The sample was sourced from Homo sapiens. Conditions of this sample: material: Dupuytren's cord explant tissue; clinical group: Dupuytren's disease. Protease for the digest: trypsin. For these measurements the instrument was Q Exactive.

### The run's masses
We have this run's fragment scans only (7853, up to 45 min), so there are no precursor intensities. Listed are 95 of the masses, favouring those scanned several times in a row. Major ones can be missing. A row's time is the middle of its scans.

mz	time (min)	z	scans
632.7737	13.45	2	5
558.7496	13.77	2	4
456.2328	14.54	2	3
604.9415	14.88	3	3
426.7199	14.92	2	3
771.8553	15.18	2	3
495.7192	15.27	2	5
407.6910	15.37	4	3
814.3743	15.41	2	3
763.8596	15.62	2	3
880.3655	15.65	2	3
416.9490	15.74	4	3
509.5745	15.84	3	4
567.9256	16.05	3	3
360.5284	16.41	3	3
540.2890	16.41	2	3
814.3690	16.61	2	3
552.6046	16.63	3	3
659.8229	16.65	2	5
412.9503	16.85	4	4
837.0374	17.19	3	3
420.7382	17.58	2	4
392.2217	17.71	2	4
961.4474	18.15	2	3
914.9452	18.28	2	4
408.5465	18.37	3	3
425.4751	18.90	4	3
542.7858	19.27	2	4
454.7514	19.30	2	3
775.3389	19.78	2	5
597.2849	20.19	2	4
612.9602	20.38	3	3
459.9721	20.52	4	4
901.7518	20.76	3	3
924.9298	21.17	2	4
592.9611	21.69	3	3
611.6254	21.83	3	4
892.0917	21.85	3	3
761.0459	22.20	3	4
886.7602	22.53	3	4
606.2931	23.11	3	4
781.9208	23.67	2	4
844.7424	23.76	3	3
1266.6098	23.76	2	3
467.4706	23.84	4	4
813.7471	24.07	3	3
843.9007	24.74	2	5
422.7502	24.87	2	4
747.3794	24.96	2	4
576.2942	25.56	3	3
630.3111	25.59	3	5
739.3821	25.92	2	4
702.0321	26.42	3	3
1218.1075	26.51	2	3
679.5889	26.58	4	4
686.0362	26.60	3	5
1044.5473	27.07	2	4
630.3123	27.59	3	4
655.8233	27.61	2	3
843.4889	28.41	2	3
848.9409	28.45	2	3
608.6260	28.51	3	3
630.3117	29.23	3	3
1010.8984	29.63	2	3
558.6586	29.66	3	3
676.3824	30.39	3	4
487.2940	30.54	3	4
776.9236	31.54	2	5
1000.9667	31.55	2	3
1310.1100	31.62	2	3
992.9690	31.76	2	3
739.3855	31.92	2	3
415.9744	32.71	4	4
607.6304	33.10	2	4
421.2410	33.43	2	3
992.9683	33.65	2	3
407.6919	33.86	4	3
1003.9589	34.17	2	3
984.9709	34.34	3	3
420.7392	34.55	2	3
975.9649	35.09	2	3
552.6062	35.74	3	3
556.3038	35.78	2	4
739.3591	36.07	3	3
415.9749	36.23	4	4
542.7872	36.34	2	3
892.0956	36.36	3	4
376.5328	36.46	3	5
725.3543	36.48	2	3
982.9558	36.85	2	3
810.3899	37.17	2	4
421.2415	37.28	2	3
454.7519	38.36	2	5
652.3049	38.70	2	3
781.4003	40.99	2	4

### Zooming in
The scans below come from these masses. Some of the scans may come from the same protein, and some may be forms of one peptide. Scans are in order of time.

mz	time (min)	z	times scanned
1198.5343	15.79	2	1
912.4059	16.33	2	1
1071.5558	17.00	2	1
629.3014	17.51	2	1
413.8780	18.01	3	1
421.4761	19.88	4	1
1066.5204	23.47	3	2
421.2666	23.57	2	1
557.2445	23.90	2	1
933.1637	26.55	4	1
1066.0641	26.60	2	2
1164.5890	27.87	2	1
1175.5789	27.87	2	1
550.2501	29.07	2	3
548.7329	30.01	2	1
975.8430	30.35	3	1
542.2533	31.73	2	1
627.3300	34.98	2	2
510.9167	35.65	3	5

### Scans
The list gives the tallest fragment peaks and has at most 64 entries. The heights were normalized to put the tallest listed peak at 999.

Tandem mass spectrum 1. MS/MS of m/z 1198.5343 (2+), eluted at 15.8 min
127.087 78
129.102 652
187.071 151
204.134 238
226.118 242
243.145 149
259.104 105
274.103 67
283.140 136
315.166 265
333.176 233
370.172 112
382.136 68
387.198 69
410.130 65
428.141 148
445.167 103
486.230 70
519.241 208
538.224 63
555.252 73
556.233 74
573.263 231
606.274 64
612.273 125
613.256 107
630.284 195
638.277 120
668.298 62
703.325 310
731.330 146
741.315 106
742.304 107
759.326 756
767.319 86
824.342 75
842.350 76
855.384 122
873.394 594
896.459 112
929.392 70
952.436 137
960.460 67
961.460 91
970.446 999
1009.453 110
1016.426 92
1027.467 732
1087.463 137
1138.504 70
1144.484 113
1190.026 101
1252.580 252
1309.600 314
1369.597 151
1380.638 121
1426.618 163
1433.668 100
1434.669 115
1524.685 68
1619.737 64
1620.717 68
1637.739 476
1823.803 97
Possible identities:
#1 GESGNKGEP[Oxidation]GSAGPQGPP[Oxidation]GPSGEEGK, probability 75%
#2 another sequence or form, probability 25%
Peak labels: 129.102 [y1-H2O] | 187.071 [b2] | 204.134 [y2] | 226.118 [int. PQ] | 243.145 [int. NK] | 259.104 [int. SGN] | 274.103 [b3] | 283.140 [int. GPQ] | 315.166 [y3-H2O] | 333.176 [y3] | 387.198 [int. SGNK] | 428.141 [b5-NH3] | 445.167 [b5] | 519.241 [y5] | 555.252 [b6-H2O] | 556.233 [b6-NH3] | 573.263 [b6] | 606.274 [y6] | 612.273 [b7-H2O] | 613.256 [b7-NH3] | 630.284 [b7] | 703.325 [y7] | 731.330 [a8] | 741.315 [b8-H2O] | 742.304 [b8-NH3] | 759.326 [b8] | 855.384 [y9-H2O] | 873.394 [y9] | 929.392 [b10] | 952.436 [y10-H2O] | 970.446 [y10] | 1009.453 [y11-H2O] | 1016.426 [b11] | 1027.467 [y11] | 1087.463 [b12] | 1138.504 [y12-NH3] | 1144.484 [b13] | 1190.026 [precursor-NH3^2+] | 1252.580 [y13] | 1309.600 [y14] | 1369.597 [b15] | 1380.638 [y15] | 1426.618 [b16] | 1524.685 [y17] | 1619.737 [y18-H2O] | 1620.717 [y18-NH3] | 1637.739 [y18] | 1823.803 [y20]

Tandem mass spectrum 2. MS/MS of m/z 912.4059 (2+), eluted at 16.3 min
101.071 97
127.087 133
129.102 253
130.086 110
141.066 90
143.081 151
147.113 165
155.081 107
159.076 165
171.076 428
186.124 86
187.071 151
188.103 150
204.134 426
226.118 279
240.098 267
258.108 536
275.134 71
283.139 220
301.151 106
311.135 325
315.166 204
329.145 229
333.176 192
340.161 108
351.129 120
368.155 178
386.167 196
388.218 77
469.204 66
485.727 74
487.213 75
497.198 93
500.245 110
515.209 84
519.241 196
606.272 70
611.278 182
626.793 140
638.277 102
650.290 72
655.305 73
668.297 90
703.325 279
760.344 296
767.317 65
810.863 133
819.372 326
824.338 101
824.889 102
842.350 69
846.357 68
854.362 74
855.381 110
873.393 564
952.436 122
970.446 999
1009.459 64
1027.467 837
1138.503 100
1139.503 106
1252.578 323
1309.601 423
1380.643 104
Possible identities:
#1 GEP[Oxidation]GSAGPQGPP[Oxidation]GPSGEEGK, probability 70%
#2 another sequence or form, probability 30%
Peak labels: 101.071 [immonium Q] | 127.087 [int. GP-CO] | 129.102 [y1-H2O] | 130.086 [y1-NH3] | 143.081 [int. P[Oxidation]G-CO] | 147.113 [y1] | 155.081 [int. GP] | 159.076 [a2] | 171.076 [int. P[Oxidation]G] | 186.124 [y2-H2O] | 187.071 [b2] | 204.134 [y2] | 226.118 [int. PQ] | 240.098 [int. P[Oxidation]GS-H2O] | 258.108 [int. P[Oxidation]GS] | 283.139 [int. GPQ] | 315.166 [y3-H2O] | 329.145 [int. P[Oxidation]GSA] | 333.176 [y3] | 340.161 [int. GPQG] | 386.167 [int. P[Oxidation]GSAG] | 485.727 [y10^2+] | 487.213 [a6] | 497.198 [b6-H2O] | 515.209 [b6] | 519.241 [y5] | 606.272 [y6] | 626.793 [y13^2+] | 655.305 [y14^2+] | 703.325 [y7] | 760.344 [y8] | 810.863 [y18-NH3^2+] | 819.372 [y18^2+] | 854.362 [b10] | 855.381 [y9-H2O] | 873.393 [y9] | 952.436 [y10-H2O] | 970.446 [y10] | 1009.459 [y11-H2O] | 1027.467 [y11] | 1138.503 [y12-NH3] | 1139.503 [y12-NH3 13C] | 1252.578 [y13] | 1309.601 [y14] | 1380.643 [y15]

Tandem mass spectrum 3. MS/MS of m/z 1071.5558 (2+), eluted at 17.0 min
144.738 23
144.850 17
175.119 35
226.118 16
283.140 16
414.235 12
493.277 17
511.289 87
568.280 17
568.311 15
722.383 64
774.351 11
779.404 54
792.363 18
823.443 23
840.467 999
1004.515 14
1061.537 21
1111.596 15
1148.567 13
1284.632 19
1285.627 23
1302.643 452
Possible identities:
#1 PSPGLQGAGGAAC[Carbamidomethyl]LGKVSSSGKR, probability 45%
#2 another sequence or form, probability 55%
Peak labels: 175.119 [y1]

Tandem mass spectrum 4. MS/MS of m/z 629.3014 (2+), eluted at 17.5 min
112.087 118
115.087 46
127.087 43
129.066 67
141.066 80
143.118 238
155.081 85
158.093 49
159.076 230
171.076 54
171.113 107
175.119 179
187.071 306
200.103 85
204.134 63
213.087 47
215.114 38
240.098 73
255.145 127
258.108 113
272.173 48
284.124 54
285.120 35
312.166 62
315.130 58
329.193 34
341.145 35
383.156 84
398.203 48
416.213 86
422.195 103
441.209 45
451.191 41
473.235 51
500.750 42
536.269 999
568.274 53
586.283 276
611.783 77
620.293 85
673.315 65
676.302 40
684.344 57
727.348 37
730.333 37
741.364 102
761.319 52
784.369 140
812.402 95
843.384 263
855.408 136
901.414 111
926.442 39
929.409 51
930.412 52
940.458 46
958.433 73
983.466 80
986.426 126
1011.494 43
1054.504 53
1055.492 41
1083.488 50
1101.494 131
Possible identities:
#1 QGGMDGSKPAGPR, probability 85%
#2 another sequence or form, probability 15%
Peak labels: 112.087 [immonium R-NH3] | 158.093 [a2] | 175.119 [y1] | 215.114 [a3] | 255.145 [y2-NH3] | 272.173 [y2] | 312.166 [y3-NH3] | 329.193 [y3] | 620.293 [precursor-H2O^2+] | 761.319 [b8] | 901.414 [a10] | 929.409 [b10] | 930.412 [b10 13C] | 986.426 [b11] | 1054.504 [y11-H2O] | 1055.492 [y11-NH3] | 1083.488 [b12]

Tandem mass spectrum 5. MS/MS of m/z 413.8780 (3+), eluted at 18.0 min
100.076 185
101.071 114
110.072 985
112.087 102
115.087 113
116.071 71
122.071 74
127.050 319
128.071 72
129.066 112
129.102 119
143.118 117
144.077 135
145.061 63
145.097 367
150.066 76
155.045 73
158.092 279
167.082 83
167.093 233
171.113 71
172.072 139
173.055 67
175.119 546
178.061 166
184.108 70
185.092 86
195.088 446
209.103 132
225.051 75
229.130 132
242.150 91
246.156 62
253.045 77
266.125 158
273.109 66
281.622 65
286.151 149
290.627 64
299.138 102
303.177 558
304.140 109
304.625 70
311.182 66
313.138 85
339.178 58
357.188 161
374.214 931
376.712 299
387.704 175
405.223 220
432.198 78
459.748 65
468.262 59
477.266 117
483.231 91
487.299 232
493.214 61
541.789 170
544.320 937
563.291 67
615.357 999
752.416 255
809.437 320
Possible identities: no confident match

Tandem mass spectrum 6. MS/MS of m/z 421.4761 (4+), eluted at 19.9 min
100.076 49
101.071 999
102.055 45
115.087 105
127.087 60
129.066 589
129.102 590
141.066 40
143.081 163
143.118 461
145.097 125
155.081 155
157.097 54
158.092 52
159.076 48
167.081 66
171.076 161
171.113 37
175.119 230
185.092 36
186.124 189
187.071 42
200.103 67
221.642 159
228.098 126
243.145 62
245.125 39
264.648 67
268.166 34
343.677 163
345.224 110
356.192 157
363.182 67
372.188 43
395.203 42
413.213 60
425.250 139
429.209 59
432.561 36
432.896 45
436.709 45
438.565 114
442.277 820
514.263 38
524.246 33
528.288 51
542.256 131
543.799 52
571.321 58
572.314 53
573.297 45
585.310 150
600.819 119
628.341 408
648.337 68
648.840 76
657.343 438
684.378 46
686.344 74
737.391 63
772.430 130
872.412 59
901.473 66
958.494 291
Possible identities: no reliable match

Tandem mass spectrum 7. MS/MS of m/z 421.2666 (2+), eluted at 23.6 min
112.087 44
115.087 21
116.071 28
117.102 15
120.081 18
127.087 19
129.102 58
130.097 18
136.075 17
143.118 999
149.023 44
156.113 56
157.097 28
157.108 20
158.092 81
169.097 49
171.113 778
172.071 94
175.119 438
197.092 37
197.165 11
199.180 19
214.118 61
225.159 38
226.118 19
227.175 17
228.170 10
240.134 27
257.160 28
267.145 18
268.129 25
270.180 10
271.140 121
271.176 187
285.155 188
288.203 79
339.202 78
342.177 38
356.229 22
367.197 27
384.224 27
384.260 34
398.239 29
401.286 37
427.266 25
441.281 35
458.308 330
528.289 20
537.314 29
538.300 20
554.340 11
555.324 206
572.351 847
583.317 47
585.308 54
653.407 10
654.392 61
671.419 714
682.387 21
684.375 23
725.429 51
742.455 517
Possible identities:
#1 VAVNGLLR, probability 99%
Peak labels: 112.087 [immonium R-NH3] | 143.118 [a2] | 157.108 [y1-H2O] | 158.092 [y1-NH3] | 171.113 [b2] | 172.071 [int. NG] | 175.119 [y1] | 199.180 [int. LL-CO] | 214.118 [int. VN] | 227.175 [int. LL] | 270.180 [b3] | 271.140 [int. VNG] | 271.176 [y2-NH3] | 285.155 [int. AVN] | 288.203 [y2] | 342.177 [int. AVNG] | 356.229 [a4] | 367.197 [b4-NH3] | 384.224 [b4] | 384.260 [y3-NH3] | 398.239 [int. NGLL] | 401.286 [y3] | 441.281 [y4-NH3] | 458.308 [y4] | 555.324 [y5-NH3] | 572.351 [y5] | 654.392 [y6-NH3] | 671.419 [y6] | 725.429 [y7-NH3] | 742.455 [y7]

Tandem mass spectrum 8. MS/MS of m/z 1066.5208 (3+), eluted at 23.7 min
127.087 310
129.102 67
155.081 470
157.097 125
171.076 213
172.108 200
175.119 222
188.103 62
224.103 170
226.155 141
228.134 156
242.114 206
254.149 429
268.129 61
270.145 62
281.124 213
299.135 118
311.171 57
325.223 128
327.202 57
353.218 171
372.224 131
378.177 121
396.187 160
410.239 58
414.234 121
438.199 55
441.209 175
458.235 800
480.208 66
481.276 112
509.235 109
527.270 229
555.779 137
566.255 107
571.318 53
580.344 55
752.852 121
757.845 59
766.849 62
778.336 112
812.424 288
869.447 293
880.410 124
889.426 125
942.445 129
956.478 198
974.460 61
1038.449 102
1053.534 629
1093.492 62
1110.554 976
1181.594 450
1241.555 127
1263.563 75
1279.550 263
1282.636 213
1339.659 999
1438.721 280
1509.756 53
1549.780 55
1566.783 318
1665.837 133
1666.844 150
Possible identities:
#1 GPSGPP[Oxidation]GPDGNKGEP[Oxidation]GVVGAVGTAGPSGPSGLPGER, probability 65%
#2 GPSGPP[Oxidation]GP[Oxidation]DGNKGEPGVVGAVGTAGPSGPSGLPGER, probability 10%
#3 another sequence or form, probability 25%
These differ only in where the modification sits.
Peak labels (first sequence): 127.087 [a2] | 129.102 [int. GV-CO] | 155.081 [b2] | 157.097 [int. GV] | 171.076 [int. P[Oxidation]G] | 175.119 [y1] | 224.103 [b3-H2O] | 228.134 [int. VGA] | 242.114 [b3] | 268.129 [int. GPP[Oxidation]] | 270.145 [int. P[Oxidation]GV] | 281.124 [b4-H2O] | 299.135 [b4] | 327.202 [int. VVGA] | 378.177 [b5-H2O] | 396.187 [b5] | 441.209 [y4-NH3] | 458.235 [y4] | 480.208 [int. PP[Oxidation]GPD] | 509.235 [b6] | 527.270 [y11^2+] | 555.779 [y12^2+] | 566.255 [b7] | 571.318 [y5] | 757.845 [b17-H2O^2+] | 766.849 [b17^2+] | 778.336 [b9] | 812.424 [y8] | 869.447 [y9] | 880.410 [b20^2+] | 956.478 [y10] | 1053.534 [y11] | 1110.554 [y12] | 1181.594 [y13] | 1263.563 [b14] | 1282.636 [y14] | 1339.659 [y15] | 1438.721 [y16] | 1509.756 [y17] | 1566.783 [y18]

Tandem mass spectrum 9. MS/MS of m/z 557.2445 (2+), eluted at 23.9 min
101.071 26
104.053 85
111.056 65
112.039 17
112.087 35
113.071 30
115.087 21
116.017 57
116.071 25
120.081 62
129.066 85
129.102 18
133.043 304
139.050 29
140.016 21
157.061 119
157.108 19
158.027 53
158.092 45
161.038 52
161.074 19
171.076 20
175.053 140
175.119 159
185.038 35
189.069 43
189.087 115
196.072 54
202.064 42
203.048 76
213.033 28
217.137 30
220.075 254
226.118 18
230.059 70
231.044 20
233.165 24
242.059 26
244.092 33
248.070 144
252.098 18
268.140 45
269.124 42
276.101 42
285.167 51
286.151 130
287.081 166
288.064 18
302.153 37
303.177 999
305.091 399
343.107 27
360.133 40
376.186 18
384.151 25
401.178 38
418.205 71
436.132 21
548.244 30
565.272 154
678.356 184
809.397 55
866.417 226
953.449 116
Possible identities:
#1 C[Carbamidomethyl]SGMLFDQR, probability 99%
Peak labels: 101.071 [immonium Q] | 104.053 [immonium M] | 112.087 [immonium R-NH3] | 120.081 [immonium F] | 133.043 [a1] | 157.108 [y1-H2O] | 158.092 [y1-NH3] | 161.074 [int. GM-CO] | 175.119 [y1] | 189.069 [int. GM] | 220.075 [a2] | 230.059 [b2-H2O] | 244.092 [int. DQ] | 248.070 [b2] | 276.101 [int. SGM] | 285.167 [y2-H2O] | 286.151 [y2-NH3] | 287.081 [b3-H2O] | 302.153 [int. GML] | 303.177 [y2] | 305.091 [b3] | 376.186 [int. LFD] | 401.178 [y3-NH3] | 418.205 [y3] | 436.132 [b4] | 548.244 [precursor-H2O^2+] | 565.272 [y4] | 678.356 [y5] | 809.397 [y6] | 866.417 [y7] | 953.449 [y8]

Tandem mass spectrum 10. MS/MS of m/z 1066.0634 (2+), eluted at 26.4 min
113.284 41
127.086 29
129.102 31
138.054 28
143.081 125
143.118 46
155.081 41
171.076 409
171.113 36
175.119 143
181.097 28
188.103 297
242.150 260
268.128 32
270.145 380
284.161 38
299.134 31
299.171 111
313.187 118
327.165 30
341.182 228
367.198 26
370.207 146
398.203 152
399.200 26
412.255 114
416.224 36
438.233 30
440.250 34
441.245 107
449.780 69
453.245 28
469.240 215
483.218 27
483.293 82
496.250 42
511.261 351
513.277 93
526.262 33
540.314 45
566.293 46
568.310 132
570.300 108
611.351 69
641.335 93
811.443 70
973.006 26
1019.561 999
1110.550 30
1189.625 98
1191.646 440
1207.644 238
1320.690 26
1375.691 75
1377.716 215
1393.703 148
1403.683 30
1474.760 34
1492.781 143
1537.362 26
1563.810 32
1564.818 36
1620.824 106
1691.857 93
Possible identities:
#1 GLP[Oxidation]GVAGAVGEP[Oxidation]GP[Oxidation]LGIAGPP[Oxidation]GAR, probability 70%
#2 another sequence or form, probability 30%
Peak labels: 143.118 [a2] | 171.113 [b2] | 175.119 [y1] | 242.150 [int. GIA] | 268.128 [int. GPP[Oxidation]] | 270.145 [int. P[Oxidation]GV] | 284.161 [b3] | 299.171 [int. VAGA] | 313.187 [a4] | 341.182 [b4] | 398.203 [int. P[Oxidation]GVAG] | 399.200 [y4-NH3] | 412.255 [a5] | 416.224 [y4] | 440.250 [b5] | 469.240 [int. P[Oxidation]GVAGA] | 496.250 [y5-NH3] | 513.277 [y5] | 540.314 [a7] | 568.310 [b7] | 570.300 [y6] | 641.335 [y7] | 811.443 [y9] | 1207.644 [y13] | 1320.690 [b15] | 1375.691 [y15-H2O] | 1393.703 [y15] | 1474.760 [y16-H2O] | 1492.781 [y16] | 1563.810 [y17] | 1564.818 [y17 13C] | 1620.824 [y18] | 1691.857 [y19]

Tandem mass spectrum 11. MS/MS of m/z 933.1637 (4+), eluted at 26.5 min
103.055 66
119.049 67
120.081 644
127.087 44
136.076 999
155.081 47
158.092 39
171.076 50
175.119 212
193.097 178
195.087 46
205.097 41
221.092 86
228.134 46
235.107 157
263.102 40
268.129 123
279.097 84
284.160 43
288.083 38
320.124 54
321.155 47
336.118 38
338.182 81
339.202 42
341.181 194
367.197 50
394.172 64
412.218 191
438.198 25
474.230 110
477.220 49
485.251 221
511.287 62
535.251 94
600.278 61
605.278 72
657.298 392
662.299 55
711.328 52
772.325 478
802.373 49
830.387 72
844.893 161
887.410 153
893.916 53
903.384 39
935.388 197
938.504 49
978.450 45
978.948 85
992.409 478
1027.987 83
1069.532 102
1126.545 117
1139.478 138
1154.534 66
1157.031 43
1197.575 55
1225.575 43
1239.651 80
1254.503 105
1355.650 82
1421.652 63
Possible identities:
#1 GPQGHQGPAGPP[Oxidation]GPP[Oxidation]GPP[Oxidation]GPP[Oxidation]GVSGGGYDFGYDGDFYR, probability 70%
#2 another sequence or form, probability 30%
Peak labels: 120.081 [immonium F] | 127.087 [a2] | 136.076 [immonium Y] | 155.081 [b2] | 158.092 [y1-NH3] | 171.076 [int. P[Oxidation]G] | 175.119 [y1] | 193.097 [int. GY-CO] | 195.087 [int. GH] | 205.097 [int. FG] | 221.092 [int. GY] | 235.107 [int. DF-CO] | 263.102 [int. DF] | 268.129 [int. GPP[Oxidation]] | 279.097 [int. YD] | 288.083 [int. DGD] | 320.124 [int. DFG] | 321.155 [y2-NH3] | 336.118 [int. GYD] | 338.182 [y2] | 367.197 [int. PP[Oxidation]GV] | 438.198 [int. P[Oxidation]GPP[Oxidation]G] | 477.220 [b5] | 485.251 [y3] | 535.251 [int. PP[Oxidation]GPP[Oxidation]G] | 600.278 [y4] | 605.278 [b6] | 657.298 [y5] | 662.299 [b7] | 711.328 [b16^2+] | 772.325 [y6] | 830.387 [b9] | 844.893 [b19^2+] | 887.410 [b10] | 935.388 [y7] | 978.450 [b22^2+] | 978.948 [b22^2+ 13C] | 992.409 [y8] | 1027.987 [b23^2+] | 1126.545 [a13] | 1139.478 [y9] | 1154.534 [b13] | 1157.031 [b27^2+] | 1254.503 [y10] | 1421.652 [b16]

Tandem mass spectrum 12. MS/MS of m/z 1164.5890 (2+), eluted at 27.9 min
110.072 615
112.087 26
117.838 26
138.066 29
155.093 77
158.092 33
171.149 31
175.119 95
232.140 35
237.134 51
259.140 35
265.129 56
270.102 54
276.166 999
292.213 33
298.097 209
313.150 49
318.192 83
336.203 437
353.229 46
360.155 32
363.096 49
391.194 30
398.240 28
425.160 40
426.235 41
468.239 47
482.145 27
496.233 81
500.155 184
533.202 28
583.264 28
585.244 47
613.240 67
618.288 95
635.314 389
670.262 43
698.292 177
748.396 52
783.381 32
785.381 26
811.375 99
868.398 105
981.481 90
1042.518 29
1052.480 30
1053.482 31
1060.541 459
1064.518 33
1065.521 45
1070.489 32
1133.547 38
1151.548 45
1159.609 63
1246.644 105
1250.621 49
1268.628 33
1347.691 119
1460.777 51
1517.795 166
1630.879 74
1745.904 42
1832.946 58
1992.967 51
Possible identities:
#1 VVHC[Carbamidomethyl]SDLGLTSVPTNIPFDTR, probability 99%
Peak labels: 110.072 [immonium H] | 112.087 [immonium R-NH3] | 158.092 [y1-NH3] | 171.149 [a2] | 175.119 [y1] | 237.134 [int. VH] | 259.140 [y2-NH3] | 270.102 [int. HC[Carbamidomethyl]-CO] | 276.166 [y2] | 298.097 [int. HC[Carbamidomethyl]] | 313.150 [int. PTN] | 318.192 [b3-H2O] | 336.203 [b3] | 360.155 [int. PFD] | 363.096 [int. C[Carbamidomethyl]SD] | 391.194 [y3] | 426.235 [int. PTNI] | 468.239 [a4] | 496.233 [b4] | 500.155 [int. HC[Carbamidomethyl]SD] | 583.264 [b5] | 618.288 [y5-NH3] | 635.314 [y5] | 698.292 [b6] | 748.396 [y6] | 783.381 [a7] | 811.375 [b7] | 868.398 [b8] | 981.481 [b9] | 1060.541 [y9] | 1064.518 [b10-H2O] | 1065.521 [y19^2+] | 1151.548 [b11-H2O] | 1159.609 [y10] | 1246.644 [y11] | 1250.621 [b12-H2O] | 1268.628 [b12] | 1347.691 [y12] | 1460.777 [y13] | 1517.795 [y14] | 1630.879 [y15] | 1745.904 [y16] | 1832.946 [y17] | 1992.967 [y18]

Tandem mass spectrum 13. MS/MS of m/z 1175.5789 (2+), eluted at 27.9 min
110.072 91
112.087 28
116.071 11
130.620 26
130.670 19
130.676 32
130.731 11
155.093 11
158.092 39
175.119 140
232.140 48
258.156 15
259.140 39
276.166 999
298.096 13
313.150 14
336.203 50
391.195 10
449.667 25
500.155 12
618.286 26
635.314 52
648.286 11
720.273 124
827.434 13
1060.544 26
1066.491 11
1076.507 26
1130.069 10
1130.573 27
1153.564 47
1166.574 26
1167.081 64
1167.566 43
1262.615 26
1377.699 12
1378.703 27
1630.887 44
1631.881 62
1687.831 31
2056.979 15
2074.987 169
Possible identities:
#1 VVHC[Carbamidomethyl]SDLGLTSVPTNIPFDTR plus a sodium ion in place of a proton (+21.982 Da), site not determined, probability 40%
#2 another sequence or form, probability 60%
Peak labels: 110.072 [immonium H] | 112.087 [immonium R-NH3] | 158.092 [y1-NH3] | 175.119 [y1] | 258.156 [y2-H2O] | 259.140 [y2-NH3] | 276.166 [y2] | 298.096 [int. HC[Carbamidomethyl]] | 313.150 [int. PTN] | 336.203 [b3] | 391.195 [y3] | 618.286 [y5-NH3] | 635.314 [y5] | 720.273 [b6] | 1060.544 [y9] | 1076.507 [y19^2+] | 1166.574 [precursor-H2O^2+] | 1167.081 [precursor-H2O^2+ 13C] | 1630.887 [y15] | 1631.881 [y15 13C] | 2056.979 [b19-H2O] | 2074.987 [b19]

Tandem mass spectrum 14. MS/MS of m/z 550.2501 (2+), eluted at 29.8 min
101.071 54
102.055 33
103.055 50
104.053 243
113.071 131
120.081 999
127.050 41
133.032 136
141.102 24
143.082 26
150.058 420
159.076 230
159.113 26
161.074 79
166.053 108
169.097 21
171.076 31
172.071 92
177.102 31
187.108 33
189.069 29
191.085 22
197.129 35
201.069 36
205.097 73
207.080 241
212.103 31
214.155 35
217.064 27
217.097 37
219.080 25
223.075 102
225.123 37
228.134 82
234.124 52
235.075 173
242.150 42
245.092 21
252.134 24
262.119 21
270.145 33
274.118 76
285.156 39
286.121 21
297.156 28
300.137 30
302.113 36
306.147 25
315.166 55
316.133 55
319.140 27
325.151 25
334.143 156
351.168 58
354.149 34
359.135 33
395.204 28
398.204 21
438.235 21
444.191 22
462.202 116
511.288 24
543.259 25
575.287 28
Possible identities:
#1 M[Oxidation]SVQLGNFGM, probability 99%
Peak labels: 101.071 [immonium Q] | 104.053 [immonium M] | 120.081 [immonium F] | 150.058 [y1] | 159.113 [int. SV-CO] | 169.097 [int. SV-H2O] | 171.076 [b2-CH4SO] | 172.071 [int. GN] | 177.102 [int. FG-CO] | 187.108 [int. SV] | 189.069 [y2-H2O] | 205.097 [int. FG] | 207.080 [y2] | 214.155 [int. QL-CO] | 217.064 [b2-H2O] | 228.134 [int. VQ] | 234.124 [int. NF-CO] | 235.075 [b2] | 242.150 [int. QL] | 262.119 [int. NF] | 270.145 [b3-CH4SO] | 285.156 [int. LGN] | 297.156 [int. SVQ-H2O] | 306.147 [a3] | 315.166 [int. SVQ] | 316.133 [b3-H2O] | 319.140 [int. GNF] | 334.143 [b3] | 354.149 [y3] | 398.204 [b4-CH4SO] | 444.191 [b4-H2O] | 462.202 [b4] | 511.288 [b5-CH4SO] | 575.287 [b5]

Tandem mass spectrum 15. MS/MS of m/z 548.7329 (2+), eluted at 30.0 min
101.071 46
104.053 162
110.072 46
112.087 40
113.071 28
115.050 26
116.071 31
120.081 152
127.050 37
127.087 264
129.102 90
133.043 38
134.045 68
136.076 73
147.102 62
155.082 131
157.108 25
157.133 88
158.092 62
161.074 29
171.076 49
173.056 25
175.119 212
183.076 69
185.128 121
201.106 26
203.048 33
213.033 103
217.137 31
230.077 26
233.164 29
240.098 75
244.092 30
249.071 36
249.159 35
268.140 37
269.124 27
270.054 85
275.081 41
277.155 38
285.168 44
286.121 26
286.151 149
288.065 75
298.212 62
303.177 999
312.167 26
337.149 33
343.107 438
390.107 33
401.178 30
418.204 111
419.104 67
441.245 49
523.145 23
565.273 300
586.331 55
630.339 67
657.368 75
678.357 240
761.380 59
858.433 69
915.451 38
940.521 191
Relative to scan 9, this peptide measures about 17.02 Da lighter. Recurring here: that scan's y1, y2, y3, y4 and y5. Shifted by that mass: scan 9's b3 to 288.065, b4 to 419.104.
Possible identities:
#1 C[Pyro-carbamidomethyl]SGMLFDQR, probability 75%
#2 another sequence or form, probability 25%
Peak labels: 101.071 [immonium Q] | 104.053 [immonium M] | 112.087 [immonium R-NH3] | 120.081 [immonium F] | 157.108 [y1-H2O] | 158.092 [y1-NH3] | 175.119 [y1] | 203.048 [a2] | 213.033 [b2-H2O] | 244.092 [int. DQ] | 270.054 [b3-H2O] | 285.168 [y2-H2O] | 286.151 [y2-NH3] | 288.065 [b3] | 303.177 [y2] | 401.178 [y3-NH3] | 418.204 [y3] | 419.104 [b4] | 565.273 [y4] | 678.357 [y5]

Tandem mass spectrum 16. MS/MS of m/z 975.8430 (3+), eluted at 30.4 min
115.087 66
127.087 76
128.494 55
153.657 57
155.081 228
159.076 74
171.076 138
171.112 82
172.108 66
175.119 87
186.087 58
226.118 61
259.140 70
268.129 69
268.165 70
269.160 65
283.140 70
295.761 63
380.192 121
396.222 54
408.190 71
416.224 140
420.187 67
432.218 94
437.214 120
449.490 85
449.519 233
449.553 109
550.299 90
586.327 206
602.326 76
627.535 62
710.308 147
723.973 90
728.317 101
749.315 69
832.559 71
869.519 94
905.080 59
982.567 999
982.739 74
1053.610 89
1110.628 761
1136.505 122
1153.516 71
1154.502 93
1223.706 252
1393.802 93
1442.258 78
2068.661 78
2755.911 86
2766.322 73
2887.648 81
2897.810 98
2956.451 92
Possible identities:
#1 GPSGEAGTAGPP[Oxidation]GTPGPQGLLGAP[Oxidation]GILGLPGSR, probability 35%
#2 another sequence or form, probability 65%
Peak labels: 127.087 [a2] | 155.081 [b2] | 159.076 [int. GT] | 171.076 [int. P[Oxidation]G] | 171.112 [int. GL] | 175.119 [y1] | 186.087 [int. QG] | 226.118 [int. PQ] | 268.129 [int. GPP[Oxidation]] | 268.165 [int. GLP] | 283.140 [int. GPQ] | 380.192 [int. PGPQ] | 396.222 [int. PQGL] | 416.224 [y4] | 437.214 [int. PGPQG] | 550.299 [int. PGPQGL] | 586.327 [y6] | 710.308 [b9-H2O] | 728.317 [b9] | 869.519 [y9] | 982.567 [y10] | 1053.610 [y11] | 1110.628 [y12] | 1153.516 [b14] | 1223.706 [y13] | 1393.802 [y15]

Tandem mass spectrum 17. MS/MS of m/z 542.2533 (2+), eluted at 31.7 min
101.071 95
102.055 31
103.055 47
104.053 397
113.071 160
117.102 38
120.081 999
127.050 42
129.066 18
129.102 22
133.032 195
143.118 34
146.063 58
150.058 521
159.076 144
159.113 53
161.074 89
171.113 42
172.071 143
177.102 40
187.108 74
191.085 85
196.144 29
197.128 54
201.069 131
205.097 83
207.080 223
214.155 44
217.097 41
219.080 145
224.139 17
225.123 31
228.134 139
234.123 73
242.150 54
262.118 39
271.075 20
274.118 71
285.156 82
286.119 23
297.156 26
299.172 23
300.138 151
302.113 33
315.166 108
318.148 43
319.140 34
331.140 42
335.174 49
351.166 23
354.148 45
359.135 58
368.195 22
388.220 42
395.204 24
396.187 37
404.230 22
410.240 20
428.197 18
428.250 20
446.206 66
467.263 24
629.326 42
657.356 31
Compared with scan 14, this peptide measures about 15.99 Da lighter. The peaks in common include that scan's y1, y2 and y3. Shifted by that mass: that scan's b2 to 219.080, b3 to 318.148, b4 to 446.206.
Possible identities:
#1 MSVQLGNFGM, probability 99%
Peak labels: 101.071 [immonium Q] | 104.053 [immonium M] | 120.081 [immonium F] | 143.118 [int. LG-CO] | 150.058 [y1] | 159.113 [int. SV-CO] | 171.113 [int. LG] | 172.071 [int. GN] | 177.102 [int. FG-CO] | 187.108 [int. SV] | 191.085 [a2] | 201.069 [b2-H2O] | 205.097 [int. FG] | 207.080 [y2] | 214.155 [int. QL-CO] | 219.080 [b2] | 228.134 [int. VQ] | 234.123 [int. NF-CO] | 242.150 [int. QL] | 262.118 [int. NF] | 285.156 [int. LGN] | 297.156 [int. SVQ-H2O] | 299.172 [int. QLG] | 300.138 [b3-H2O] | 315.166 [int. SVQ] | 318.148 [b3] | 319.140 [int. GNF] | 354.148 [y3] | 428.197 [b4-H2O] | 428.250 [int. SVQL] | 446.206 [b4]

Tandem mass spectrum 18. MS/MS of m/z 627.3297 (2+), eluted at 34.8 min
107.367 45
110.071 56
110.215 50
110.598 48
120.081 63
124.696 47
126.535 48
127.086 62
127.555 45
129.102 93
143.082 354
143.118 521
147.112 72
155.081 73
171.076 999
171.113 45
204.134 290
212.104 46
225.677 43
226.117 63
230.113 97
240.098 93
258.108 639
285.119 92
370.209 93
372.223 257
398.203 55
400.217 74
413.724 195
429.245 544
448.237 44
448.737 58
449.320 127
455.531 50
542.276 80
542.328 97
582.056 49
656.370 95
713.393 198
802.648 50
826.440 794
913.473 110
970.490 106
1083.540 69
Possible identities:
#1 GLP[Oxidation]GSP[Oxidation]GNIGPAGK, probability 90%
Peak labels: 127.086 [int. GP-CO] | 129.102 [y1-H2O] | 143.082 [int. P[Oxidation]G-CO] | 143.118 [a2] | 147.112 [y1] | 155.081 [int. GP] | 171.076 [int. P[Oxidation]G] | 171.113 [b2] | 204.134 [y2] | 226.117 [int. GPA] | 240.098 [int. P[Oxidation]GS-H2O] | 258.108 [int. P[Oxidation]GS] | 285.119 [int. P[Oxidation]GN] | 372.223 [y4] | 398.203 [int. P[Oxidation]GNI] | 413.724 [y9^2+] | 429.245 [y5] | 448.237 [y10-H2O^2+] | 542.276 [y12^2+] | 542.328 [y6] | 656.370 [y7] | 713.393 [y8] | 826.440 [y9] | 913.473 [y10] | 970.490 [y11] | 1083.540 [y12]

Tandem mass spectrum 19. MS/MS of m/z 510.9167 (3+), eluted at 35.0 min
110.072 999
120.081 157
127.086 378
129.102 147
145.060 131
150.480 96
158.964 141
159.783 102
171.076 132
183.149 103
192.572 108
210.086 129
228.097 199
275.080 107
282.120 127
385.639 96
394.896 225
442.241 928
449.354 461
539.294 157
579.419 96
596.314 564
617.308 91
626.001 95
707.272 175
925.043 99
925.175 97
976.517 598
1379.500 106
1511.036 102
Possible identities: no reliable match

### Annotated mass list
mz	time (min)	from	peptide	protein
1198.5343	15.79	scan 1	GESGNKGEP[Oxidation]GSAGPQGPP[Oxidation]GPSGEEGK (uncertain)	COL1A2, if the peptide is right
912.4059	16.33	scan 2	GEP[Oxidation]GSAGPQGPP[Oxidation]GPSGEEGK (uncertain)	COL1A2, if the peptide is right
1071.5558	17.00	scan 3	PSPGLQGAGGAAC[Carbamidomethyl]LGKVSSSGKR (only a guess)	-
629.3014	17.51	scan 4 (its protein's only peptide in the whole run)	QGGMDGSKPAGPR	ASB9 (rests on one peptide)
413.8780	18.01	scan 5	unknown	-
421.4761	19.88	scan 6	unknown	-
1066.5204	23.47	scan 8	GPSGPP[Oxidation]GPDGNKGEP[Oxidation]GVVGAVGTAGPSGPSGLPGER (uncertain)	COL1A2, if the peptide is right
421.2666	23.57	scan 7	VAVNGLLR	CILP2
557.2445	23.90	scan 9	C[Carbamidomethyl]SGMLFDQR	CILP2
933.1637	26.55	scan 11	GPQGHQGPAGPP[Oxidation]GPP[Oxidation]GPP[Oxidation]GPP[Oxidation]GVSGGGYDFGYDGDFYR (uncertain)	COL1A2, if the peptide is right
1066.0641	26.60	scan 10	GLP[Oxidation]GVAGAVGEP[Oxidation]GP[Oxidation]LGIAGPP[Oxidation]GAR (uncertain)	COL1A2, if the peptide is right
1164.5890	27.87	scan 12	VVHC[Carbamidomethyl]SDLGLTSVPTNIPFDTR	ASPN
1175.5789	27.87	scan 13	VVHC[Carbamidomethyl]SDLGLTSVPTNIPFDTR, carrying a sodium ion in place of a proton (+21.982 Da) at an undetermined site (only a guess)	ASPN, if the peptide is right
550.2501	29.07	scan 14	M[Oxidation]SVQLGNFGM	ASPN
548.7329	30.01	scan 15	C[Pyro-carbamidomethyl]SGMLFDQR (uncertain)	CILP2, if the peptide is right
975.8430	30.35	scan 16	GPSGEAGTAGPP[Oxidation]GTPGPQGLLGAP[Oxidation]GILGLPGSR (only a guess)	COL1A2, if the peptide is right
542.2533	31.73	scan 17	MSVQLGNFGM	ASPN
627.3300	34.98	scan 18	GLP[Oxidation]GSP[Oxidation]GNIGPAGK	COL1A2
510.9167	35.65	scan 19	unknown	-

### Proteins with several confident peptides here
- Scans 7 and 9: 2 peptides of Cartilage intermediate layer protein 2 (CILP2, Q8IUL8). These scans cover residues 995-1003 and 1021-1028 of its 1156 residues. Scan 15 may belong here too.
- Scans 12, 14 and 17: 2 peptides of Asporin (ASPN, Q9BXN1). These scans cover residues 85-105 and 371-380 of its 380 residues. Scan 13 may belong here too.